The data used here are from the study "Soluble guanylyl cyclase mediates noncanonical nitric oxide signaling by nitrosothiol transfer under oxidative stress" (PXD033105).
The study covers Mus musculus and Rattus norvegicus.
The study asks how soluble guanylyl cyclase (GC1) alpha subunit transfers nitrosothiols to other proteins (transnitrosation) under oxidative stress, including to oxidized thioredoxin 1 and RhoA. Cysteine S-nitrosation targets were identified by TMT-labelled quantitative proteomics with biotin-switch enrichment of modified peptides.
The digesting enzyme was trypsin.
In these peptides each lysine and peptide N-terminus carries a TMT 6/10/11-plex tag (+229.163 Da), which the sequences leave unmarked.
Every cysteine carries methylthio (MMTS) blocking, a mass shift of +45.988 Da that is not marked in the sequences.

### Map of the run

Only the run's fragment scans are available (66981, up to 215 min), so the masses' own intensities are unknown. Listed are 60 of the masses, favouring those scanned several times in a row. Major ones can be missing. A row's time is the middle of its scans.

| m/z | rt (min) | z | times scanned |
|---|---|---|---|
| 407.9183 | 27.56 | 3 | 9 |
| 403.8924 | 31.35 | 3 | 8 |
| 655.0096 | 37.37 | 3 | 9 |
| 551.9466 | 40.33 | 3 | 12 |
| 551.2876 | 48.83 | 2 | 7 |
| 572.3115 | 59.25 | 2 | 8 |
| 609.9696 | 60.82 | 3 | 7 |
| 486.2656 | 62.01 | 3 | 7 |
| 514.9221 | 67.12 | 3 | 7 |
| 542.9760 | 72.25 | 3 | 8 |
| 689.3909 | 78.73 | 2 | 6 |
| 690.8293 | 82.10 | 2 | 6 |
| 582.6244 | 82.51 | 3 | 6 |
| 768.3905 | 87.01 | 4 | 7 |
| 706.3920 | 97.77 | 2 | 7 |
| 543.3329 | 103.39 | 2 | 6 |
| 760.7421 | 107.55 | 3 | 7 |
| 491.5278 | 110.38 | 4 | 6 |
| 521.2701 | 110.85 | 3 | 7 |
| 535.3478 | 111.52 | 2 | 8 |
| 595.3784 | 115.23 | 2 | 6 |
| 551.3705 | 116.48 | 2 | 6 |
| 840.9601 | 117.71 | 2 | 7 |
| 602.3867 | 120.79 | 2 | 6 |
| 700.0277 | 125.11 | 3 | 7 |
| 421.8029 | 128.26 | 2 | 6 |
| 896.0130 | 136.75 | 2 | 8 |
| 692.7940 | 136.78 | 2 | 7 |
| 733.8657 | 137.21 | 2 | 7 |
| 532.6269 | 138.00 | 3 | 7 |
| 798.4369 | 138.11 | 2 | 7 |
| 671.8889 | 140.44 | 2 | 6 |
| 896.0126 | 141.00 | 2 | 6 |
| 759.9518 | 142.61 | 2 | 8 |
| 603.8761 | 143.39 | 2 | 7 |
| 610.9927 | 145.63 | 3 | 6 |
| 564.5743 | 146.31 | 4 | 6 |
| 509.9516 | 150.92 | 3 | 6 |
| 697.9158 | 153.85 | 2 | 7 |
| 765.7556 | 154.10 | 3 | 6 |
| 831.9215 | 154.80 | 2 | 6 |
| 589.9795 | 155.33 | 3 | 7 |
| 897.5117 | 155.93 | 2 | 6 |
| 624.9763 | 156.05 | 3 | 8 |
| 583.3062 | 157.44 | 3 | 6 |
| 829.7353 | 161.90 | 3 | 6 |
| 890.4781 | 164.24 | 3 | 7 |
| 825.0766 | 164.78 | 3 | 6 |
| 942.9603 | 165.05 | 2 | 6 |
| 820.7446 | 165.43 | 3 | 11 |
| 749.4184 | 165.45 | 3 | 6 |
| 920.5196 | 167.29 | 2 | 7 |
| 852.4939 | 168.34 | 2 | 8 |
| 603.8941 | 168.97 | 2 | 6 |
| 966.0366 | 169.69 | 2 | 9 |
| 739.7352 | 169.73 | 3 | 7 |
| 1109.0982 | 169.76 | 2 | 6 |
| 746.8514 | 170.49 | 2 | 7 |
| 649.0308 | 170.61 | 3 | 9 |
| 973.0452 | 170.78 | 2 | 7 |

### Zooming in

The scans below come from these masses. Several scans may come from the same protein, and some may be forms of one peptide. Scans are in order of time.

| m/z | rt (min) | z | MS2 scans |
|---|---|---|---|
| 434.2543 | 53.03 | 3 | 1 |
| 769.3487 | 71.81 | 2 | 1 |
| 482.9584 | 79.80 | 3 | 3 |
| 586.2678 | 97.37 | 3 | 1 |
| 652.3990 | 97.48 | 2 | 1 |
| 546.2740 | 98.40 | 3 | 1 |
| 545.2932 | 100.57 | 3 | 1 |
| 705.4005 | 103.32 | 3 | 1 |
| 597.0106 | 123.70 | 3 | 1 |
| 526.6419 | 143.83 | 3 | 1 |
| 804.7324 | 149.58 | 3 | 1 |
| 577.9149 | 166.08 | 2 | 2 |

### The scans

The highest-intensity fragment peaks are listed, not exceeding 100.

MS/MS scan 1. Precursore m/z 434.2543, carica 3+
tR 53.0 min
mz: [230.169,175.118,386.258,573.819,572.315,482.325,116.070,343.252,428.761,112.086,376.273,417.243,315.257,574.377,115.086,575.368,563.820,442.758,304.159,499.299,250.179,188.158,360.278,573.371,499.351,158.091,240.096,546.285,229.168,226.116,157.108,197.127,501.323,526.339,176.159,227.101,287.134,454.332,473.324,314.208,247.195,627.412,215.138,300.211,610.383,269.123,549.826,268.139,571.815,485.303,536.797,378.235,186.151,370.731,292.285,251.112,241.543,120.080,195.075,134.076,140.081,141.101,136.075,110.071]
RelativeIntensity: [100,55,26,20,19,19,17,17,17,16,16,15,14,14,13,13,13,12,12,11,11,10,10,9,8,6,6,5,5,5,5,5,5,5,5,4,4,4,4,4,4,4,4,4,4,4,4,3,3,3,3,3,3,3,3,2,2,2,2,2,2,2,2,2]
Best hit: LRQQEIER
Estimated probability: 0.99
Alternative assignments: -
Source protein: Protein Red (Ik, Q66HG8, Rattus norvegicus)
Peak identities: {"175.118": "y1", "304.159": "y2", "417.243": "y3", "546.285": "y4", "268.139": "y6^3", "343.252": "b1", "499.351": "b2", "250.179": "b2^2", "627.412": "b3", "314.208": "b3^2", "378.235": "b4^2", "442.758": "b5^2", "499.299": "b6^2", "563.820": "b7^2", "157.108": "y1-H2O", "158.091": "y1-NH3", "287.134": "y2-NH3", "482.325": "b2-NH3", "610.383": "b3-NH3", "315.257": "a1", "112.086": "immonium R-NH3", "230.169": "intact tag"}

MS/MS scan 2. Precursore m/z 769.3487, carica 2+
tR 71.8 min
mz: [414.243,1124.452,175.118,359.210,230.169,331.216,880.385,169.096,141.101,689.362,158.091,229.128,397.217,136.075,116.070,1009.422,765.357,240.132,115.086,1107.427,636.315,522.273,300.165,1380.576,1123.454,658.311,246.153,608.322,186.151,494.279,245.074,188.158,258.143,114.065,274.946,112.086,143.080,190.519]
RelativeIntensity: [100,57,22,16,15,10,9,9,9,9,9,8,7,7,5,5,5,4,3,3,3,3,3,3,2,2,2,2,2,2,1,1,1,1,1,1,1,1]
Best hit: EYNEDEDPAAR
Estimated probability: 0.99
Alternative assignments: -
Source protein: Protein Red (Ik, Q66HG8, Rattus norvegicus)
Peak identities: {"175.118": "y1", "246.153": "y2", "414.243": "y4", "658.311": "y6", "359.210": "b1", "522.273": "b2", "636.315": "b3", "765.357": "b4", "880.385": "b5", "1009.422": "b6", "1124.452": "b7", "158.091": "y1-NH3", "229.128": "y2-NH3", "300.165": "y3-NH3", "397.217": "y4-NH3", "1107.427": "b7-NH3", "331.216": "a1", "494.279": "a2", "608.322": "a3", "115.086": "int AA-CO", "141.101": "int PA-CO", "143.080": "int AA", "169.096": "int PA", "240.132": "int PAA", "245.074": "int ED", "112.086": "immonium R-NH3", "136.075": "immonium Y", "230.169": "intact tag"}

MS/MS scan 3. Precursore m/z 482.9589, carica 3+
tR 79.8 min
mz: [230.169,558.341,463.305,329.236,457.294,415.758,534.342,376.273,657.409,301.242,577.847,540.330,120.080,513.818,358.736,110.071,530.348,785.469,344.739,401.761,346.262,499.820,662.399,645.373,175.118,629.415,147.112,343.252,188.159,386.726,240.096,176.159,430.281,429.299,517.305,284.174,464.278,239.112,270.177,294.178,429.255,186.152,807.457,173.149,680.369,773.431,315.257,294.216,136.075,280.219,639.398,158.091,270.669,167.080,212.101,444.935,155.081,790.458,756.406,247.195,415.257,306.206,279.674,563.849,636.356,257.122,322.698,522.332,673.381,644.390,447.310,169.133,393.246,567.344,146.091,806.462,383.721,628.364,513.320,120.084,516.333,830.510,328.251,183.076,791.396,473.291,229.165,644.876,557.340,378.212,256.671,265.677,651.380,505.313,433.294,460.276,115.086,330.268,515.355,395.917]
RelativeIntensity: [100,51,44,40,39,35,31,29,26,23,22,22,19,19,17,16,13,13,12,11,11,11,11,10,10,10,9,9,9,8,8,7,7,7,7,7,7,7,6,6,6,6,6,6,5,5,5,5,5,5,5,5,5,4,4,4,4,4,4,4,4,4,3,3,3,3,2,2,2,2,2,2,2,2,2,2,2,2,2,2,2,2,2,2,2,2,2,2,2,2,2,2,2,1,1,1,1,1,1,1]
Best hit: VQTVQQASK
Estimated probability: 0.99
Alternative assignments: -
Source protein: Latexin (Lxn, Q64361, Rattus norvegicus)
Peak identities: {"376.273": "y1", "463.305": "y2", "534.342": "y3", "662.399": "y4", "790.458": "y5", "329.236": "b1", "457.294": "b2", "558.341": "b3", "657.409": "b4", "785.469": "b5", "516.333": "y3-H2O", "644.390": "y4-H2O", "645.373": "y4-NH3", "322.698": "y4-H2O^2", "773.431": "y5-NH3", "386.726": "y5-H2O^2", "540.330": "b3-H2O", "639.398": "b4-H2O", "301.242": "a1", "429.299": "a2", "530.348": "a3", "629.415": "a4", "257.122": "int QQ", "230.169": "intact tag"}

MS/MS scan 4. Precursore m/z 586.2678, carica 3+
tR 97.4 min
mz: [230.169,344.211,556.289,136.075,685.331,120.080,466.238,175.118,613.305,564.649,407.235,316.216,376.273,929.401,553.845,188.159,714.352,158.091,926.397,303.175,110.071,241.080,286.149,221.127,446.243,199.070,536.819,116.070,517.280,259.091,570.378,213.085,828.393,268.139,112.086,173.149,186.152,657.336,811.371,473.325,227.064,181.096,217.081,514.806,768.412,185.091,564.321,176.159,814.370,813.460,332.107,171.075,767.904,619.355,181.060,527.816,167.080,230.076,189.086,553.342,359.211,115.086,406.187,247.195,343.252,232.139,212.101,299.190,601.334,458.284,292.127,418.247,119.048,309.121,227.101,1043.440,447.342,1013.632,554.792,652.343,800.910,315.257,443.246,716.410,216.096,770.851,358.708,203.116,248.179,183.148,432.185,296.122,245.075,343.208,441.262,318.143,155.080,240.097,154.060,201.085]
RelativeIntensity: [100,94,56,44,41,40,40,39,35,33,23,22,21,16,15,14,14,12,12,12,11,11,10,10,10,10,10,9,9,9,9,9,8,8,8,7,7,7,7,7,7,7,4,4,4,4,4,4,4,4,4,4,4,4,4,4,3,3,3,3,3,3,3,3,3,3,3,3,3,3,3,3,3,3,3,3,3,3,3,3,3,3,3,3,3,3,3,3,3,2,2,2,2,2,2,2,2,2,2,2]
Best hit: NPDEEDNTFYQR
Estimated probability: 0.99
Alternative assignments: -
Source protein: Latexin (Lxn, Q64361, Rattus norvegicus)
Peak identities: {"175.118": "y1", "303.175": "y2", "466.238": "y3", "613.305": "y4", "714.352": "y5", "828.393": "y6", "344.211": "b1", "441.262": "b2", "556.289": "b3", "685.331": "b4", "814.370": "b5", "929.401": "b6", "1043.440": "b7", "158.091": "y1-NH3", "286.149": "y2-NH3", "811.371": "y6-NH3", "406.187": "y6-NH3^2", "926.397": "y7-NH3", "316.216": "a1", "657.336": "a4", "185.091": "int PD-CO", "213.085": "int PD", "216.096": "int NT", "217.081": "int DE-CO", "227.064": "int DE-H2O", "230.076": "int DN", "241.080": "int EE-H2O", "245.075": "int DE", "259.091": "int EE", "292.127": "int YQ", "112.086": "immonium R-NH3", "120.080": "immonium F", "136.075": "immonium Y", "230.169": "intact tag"}

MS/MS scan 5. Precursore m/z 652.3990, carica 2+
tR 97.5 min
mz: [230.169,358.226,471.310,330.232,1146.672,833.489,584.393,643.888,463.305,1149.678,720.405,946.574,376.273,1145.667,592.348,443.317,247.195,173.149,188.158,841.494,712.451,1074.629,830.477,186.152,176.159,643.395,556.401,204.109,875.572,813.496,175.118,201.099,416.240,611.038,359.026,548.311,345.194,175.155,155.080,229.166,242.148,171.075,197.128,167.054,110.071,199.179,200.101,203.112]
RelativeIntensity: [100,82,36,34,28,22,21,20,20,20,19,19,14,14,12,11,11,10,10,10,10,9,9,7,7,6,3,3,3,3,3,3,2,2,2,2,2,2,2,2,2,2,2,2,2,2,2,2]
Best hit: QLIQESK
Estimated probability: 0.99
Alternative assignments: -
Source protein: Protein Red (Ik, Q66HG8, Rattus norvegicus)
Peak identities: {"376.273": "y1", "463.305": "y2", "592.348": "y3", "720.405": "y4", "833.489": "y5", "946.574": "y6", "358.226": "b1", "471.310": "b2", "584.393": "b3", "712.451": "b4", "841.494": "b5", "330.232": "a1", "443.317": "a2", "556.401": "a3", "813.496": "a5", "643.395": "p-H2O^2", "643.888": "p-NH3^2", "242.148": "int IQ", "230.169": "intact tag"}

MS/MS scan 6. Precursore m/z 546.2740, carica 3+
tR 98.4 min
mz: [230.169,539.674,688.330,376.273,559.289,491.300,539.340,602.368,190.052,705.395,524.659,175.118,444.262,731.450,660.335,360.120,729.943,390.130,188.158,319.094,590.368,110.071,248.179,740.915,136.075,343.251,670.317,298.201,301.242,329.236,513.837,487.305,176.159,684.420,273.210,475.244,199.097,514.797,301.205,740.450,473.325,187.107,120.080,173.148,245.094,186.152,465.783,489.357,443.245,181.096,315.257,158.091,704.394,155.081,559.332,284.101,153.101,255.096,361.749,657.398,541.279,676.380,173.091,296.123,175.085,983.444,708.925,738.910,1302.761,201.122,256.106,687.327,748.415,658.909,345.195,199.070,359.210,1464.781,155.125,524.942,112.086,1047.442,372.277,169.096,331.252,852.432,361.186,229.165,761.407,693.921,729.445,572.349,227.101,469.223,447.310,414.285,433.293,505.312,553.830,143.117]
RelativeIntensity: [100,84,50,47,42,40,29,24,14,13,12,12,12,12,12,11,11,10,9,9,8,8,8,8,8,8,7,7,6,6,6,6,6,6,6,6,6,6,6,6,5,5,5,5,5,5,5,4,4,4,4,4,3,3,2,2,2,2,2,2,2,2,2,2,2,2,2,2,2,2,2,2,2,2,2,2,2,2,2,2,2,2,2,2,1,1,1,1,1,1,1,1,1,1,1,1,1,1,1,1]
Best hit: VDDEPM(ox)DVDK
Estimated probability: 0.99
Alternative assignments: -
Source protein: Protein Red (Ik, Q66HG8, Rattus norvegicus)
Peak identities: {"376.273": "y1", "491.300": "y2", "590.368": "y3", "705.395": "y4", "852.432": "y5", "475.244": "y6^2", "329.236": "b1", "444.262": "b2", "559.289": "b3", "688.330": "b4", "1047.442": "b7", "443.245": "y6-CH4SO^2", "541.279": "b3-H2O", "670.317": "b4-H2O", "983.444": "b7-CH4SO", "301.242": "a1", "660.335": "a4", "524.942": "p-CH4SO^3", "360.120": "int PM(ox)D", "230.169": "intact tag"}

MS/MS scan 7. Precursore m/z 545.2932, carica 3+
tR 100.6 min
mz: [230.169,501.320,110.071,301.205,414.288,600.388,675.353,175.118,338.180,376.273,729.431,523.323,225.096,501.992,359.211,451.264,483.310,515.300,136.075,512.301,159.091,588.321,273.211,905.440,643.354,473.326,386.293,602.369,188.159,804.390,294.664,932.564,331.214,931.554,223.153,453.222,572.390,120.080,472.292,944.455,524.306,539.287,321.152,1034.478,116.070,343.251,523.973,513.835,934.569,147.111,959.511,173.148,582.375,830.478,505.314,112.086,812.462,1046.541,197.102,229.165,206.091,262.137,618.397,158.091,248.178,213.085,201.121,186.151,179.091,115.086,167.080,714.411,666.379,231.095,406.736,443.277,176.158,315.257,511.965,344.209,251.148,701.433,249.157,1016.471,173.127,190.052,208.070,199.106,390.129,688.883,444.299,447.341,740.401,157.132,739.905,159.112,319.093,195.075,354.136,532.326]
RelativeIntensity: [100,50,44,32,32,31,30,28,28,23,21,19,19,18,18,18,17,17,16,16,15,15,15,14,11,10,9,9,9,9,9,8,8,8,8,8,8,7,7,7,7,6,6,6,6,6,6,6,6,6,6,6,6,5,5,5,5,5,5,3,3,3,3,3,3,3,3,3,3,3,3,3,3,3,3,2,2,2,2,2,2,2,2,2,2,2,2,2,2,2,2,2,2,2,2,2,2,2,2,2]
Best hit: ALSVETESHIYR
Estimated probability: 0.99
Alternative assignments: -
Source protein: Transmembrane reductase CYB561D2 (Cyb561d2, Q641Y1, Rattus norvegicus)
Peak identities: {"175.118": "y1", "338.180": "y2", "451.264": "y3", "588.321": "y4", "294.664": "y4^2", "675.353": "y5", "804.390": "y6", "905.440": "y7", "453.222": "y7^2", "1034.478": "y8", "301.205": "b1", "414.288": "b2", "501.320": "b3", "600.388": "b4", "729.431": "b5", "830.478": "b6", "959.511": "b7", "1046.541": "b8", "158.091": "y1-NH3", "321.152": "y2-NH3", "1016.471": "y8-H2O", "483.310": "b3-H2O", "582.375": "b4-H2O", "812.462": "b6-H2O", "273.211": "a1", "386.293": "a2", "473.326": "a3", "572.390": "a4", "701.433": "a5", "539.287": "p-H2O^3", "173.127": "int LS-CO", "197.102": "int SH-CO", "201.121": "int LS", "213.085": "int ET-H2O", "223.153": "int HI-CO", "225.096": "int SH", "231.095": "int ET", "251.148": "int HI", "354.136": "int ESH", "110.071": "immonium H", "112.086": "immonium R-NH3", "136.075": "immonium Y", "230.169": "intact tag"}

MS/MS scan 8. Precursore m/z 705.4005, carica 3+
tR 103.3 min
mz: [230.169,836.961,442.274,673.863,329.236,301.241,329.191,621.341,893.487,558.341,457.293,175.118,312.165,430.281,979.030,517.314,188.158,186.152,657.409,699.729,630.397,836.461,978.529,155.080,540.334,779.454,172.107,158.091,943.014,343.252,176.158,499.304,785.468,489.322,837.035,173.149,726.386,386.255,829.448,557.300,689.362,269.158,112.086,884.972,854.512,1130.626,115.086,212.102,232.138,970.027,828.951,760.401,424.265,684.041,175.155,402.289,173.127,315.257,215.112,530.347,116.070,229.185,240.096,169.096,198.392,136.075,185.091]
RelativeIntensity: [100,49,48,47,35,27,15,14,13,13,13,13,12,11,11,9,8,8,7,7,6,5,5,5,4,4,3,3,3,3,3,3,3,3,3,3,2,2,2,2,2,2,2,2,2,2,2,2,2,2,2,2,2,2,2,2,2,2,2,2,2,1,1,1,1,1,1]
Against scan 3, the neutral mass is about 667.32 Da heavier. Recurring here: that scan's b1, b2, b3, b4 and b5. Shifted by that mass: scan 3's y2 to 1130.626 (y8 here).
Best hit: VQTVQQASKEDIPGR
Estimated probability: 0.99
Alternative assignments: -
Source protein: Latexin (Lxn, Q64361, Rattus norvegicus)
Peak identities: {"175.118": "y1", "232.138": "y2", "329.191": "y3", "442.274": "y4", "557.300": "y5", "1130.626": "y8", "829.448": "y13^2", "893.487": "y14^2", "329.236": "b1", "457.293": "b2", "558.341": "b3", "657.409": "b4", "785.468": "b5", "779.454": "b10^2", "836.961": "b11^2", "158.091": "y1-NH3", "215.112": "y2-NH3", "312.165": "y3-NH3", "424.265": "y4-H2O", "884.972": "y14-NH3^2", "540.334": "b3-H2O", "301.241": "a1", "530.347": "a3", "699.729": "p-NH3^3", "155.080": "int PG", "689.362": "int SKED", "112.086": "immonium R-NH3", "230.169": "intact tag"}

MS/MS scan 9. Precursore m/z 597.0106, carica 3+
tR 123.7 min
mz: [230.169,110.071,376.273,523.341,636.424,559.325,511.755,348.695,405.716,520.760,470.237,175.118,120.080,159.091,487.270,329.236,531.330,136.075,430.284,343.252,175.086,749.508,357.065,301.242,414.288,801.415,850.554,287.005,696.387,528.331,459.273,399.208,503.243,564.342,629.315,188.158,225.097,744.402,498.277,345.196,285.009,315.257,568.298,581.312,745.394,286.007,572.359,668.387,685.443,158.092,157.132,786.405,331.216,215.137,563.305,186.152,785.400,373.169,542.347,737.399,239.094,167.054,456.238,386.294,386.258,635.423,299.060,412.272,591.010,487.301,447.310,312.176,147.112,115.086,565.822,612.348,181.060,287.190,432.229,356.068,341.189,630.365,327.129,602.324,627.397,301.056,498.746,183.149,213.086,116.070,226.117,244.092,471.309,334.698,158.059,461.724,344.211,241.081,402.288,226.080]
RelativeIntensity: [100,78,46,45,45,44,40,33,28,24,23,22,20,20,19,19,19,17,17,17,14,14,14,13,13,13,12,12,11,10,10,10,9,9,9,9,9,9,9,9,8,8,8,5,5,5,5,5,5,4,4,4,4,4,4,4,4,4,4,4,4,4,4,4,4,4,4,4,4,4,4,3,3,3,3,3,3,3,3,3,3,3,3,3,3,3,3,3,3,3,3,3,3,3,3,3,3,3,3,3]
Best hit: VTEHNETILFK
Estimated probability: 0.99
Alternative assignments: -
Source protein: Supervillin (Svil, A0A8I6GFU3, Rattus norvegicus)
Peak identities: {"376.273": "y1", "523.341": "y2", "636.424": "y3", "749.508": "y4", "850.554": "y5", "329.236": "b1", "430.284": "b2", "559.325": "b3", "696.387": "b4", "348.695": "b4^2", "405.716": "b5^2", "470.237": "b6^2", "520.760": "b7^2", "412.272": "b2-H2O", "461.724": "b6-NH3^2", "511.755": "b7-H2O^2", "568.298": "b8-H2O^2", "301.242": "a1", "402.288": "a2", "531.330": "a3", "668.387": "a4", "591.010": "p-H2O^3", "215.137": "int TI", "226.080": "int NE-H2O", "244.092": "int NE", "110.071": "immonium H", "120.080": "immonium F", "230.169": "intact tag"}

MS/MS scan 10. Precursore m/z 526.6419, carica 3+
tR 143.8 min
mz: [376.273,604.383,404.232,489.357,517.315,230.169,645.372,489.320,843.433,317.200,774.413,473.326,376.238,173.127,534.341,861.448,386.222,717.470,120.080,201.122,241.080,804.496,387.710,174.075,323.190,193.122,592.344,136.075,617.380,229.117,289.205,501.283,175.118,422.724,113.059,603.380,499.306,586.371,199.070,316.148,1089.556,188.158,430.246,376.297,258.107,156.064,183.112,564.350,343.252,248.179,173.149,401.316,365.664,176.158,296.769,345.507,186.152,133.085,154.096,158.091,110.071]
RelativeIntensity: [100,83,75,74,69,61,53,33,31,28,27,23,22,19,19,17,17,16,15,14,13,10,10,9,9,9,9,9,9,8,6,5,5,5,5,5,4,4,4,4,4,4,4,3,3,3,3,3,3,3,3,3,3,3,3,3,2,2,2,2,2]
Best hit: SSLQESLDLK
Estimated probability: 0.99
Alternative assignments: -
Source protein: Supervillin (Svil, A0A8I6GFU3, Rattus norvegicus)
Peak identities: {"376.273": "y1", "489.357": "y2", "604.383": "y3", "717.470": "y4", "804.496": "y5", "317.200": "b1", "404.232": "b2", "517.315": "b3", "645.372": "b4", "774.413": "b5", "861.448": "b6", "1089.556": "b8", "586.371": "y3-H2O", "386.222": "b2-H2O", "499.306": "b3-H2O", "843.433": "b6-H2O", "289.205": "a1", "376.238": "a2", "489.320": "a3", "617.380": "a4", "173.127": "int SL-CO", "183.112": "int SL-H2O", "201.122": "int SL", "229.117": "int LD", "258.107": "int QE", "316.148": "int SLD", "230.169": "intact tag"}

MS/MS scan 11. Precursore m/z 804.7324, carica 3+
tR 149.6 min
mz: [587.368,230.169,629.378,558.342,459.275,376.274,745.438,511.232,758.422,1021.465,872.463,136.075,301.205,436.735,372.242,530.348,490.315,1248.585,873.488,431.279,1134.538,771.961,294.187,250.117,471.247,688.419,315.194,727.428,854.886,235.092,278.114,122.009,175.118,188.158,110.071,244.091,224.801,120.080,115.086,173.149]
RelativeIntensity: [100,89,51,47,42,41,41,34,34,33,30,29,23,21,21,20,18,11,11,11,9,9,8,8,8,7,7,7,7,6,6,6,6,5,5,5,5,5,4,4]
Best hit: AASVAENCINYQQGTPNK
Estimated probability: 0.99
Alternative assignments: -
Source protein: Latexin (Lxn, Q64361, Rattus norvegicus)
Peak identities: {"376.274": "y1", "490.315": "y2", "587.368": "y3", "294.187": "y3^2", "688.419": "y4", "745.438": "y5", "873.488": "y6", "301.205": "b1", "372.242": "b2", "459.275": "b3", "558.342": "b4", "629.378": "b5", "758.422": "b6", "872.463": "b7", "1021.465": "b8", "1134.538": "b9", "1248.585": "b10", "727.428": "y5-H2O", "431.279": "a3", "530.348": "a4", "244.091": "int EN", "250.117": "int NY-CO", "278.114": "int NY", "136.075": "immonium Y", "230.169": "intact tag"}

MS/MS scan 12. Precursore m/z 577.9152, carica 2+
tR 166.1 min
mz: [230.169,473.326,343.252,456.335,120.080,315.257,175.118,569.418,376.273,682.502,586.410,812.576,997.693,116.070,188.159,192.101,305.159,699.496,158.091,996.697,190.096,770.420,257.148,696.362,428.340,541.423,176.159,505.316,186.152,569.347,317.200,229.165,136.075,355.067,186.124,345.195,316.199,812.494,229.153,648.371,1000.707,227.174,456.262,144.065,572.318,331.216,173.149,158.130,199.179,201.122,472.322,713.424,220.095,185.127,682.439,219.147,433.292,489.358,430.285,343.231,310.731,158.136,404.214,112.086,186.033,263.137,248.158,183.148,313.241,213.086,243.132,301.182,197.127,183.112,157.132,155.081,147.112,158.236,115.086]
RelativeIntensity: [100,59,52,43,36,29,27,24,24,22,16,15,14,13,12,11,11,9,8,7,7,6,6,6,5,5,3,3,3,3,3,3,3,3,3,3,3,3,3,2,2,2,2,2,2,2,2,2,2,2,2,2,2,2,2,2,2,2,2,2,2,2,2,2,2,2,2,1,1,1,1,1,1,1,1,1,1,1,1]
Best hit: no confident match

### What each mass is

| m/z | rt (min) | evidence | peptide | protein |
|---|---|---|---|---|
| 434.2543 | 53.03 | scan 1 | LRQQEIER | Ik |
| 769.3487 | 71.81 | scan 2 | EYNEDEDPAAR | Ik |
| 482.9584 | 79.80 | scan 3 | VQTVQQASK | Lxn |
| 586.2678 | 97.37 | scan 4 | NPDEEDNTFYQR | Lxn |
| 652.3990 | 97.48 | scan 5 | QLIQESK | Ik |
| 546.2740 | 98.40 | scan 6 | VDDEPM(ox)DVDK | Ik |
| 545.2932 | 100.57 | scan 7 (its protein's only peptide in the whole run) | ALSVETESHIYR | Cyb561d2 (rests on one peptide) |
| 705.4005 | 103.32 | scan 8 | VQTVQQASKEDIPGR | Lxn |
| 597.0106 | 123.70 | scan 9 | VTEHNETILFK | Svil |
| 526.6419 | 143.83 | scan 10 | SSLQESLDLK | Svil |
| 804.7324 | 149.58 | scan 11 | AASVAENCINYQQGTPNK | Lxn |
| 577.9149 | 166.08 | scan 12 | unassigned | - |

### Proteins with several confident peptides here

- Scans 1, 2, 5 and 6: 4 peptides of Protein Red (Ik, Q66HG8, Rattus norvegicus). These scans cover residues 63-73, 84-91, 145-151 and 389-398 of its 557 residues.
- Scans 3, 4, 8 and 11: 4 peptides of Latexin (Lxn, Q64361, Rattus norvegicus). These scans cover residues 14-31, 35-49 and 99-110 of its 223 residues.
- Scans 9 and 10: 2 peptides of Supervillin (Svil, A0A8I6GFU3, Rattus norvegicus). These scans cover residues 1065-1074 and 1704-1714 of its 2252 residues.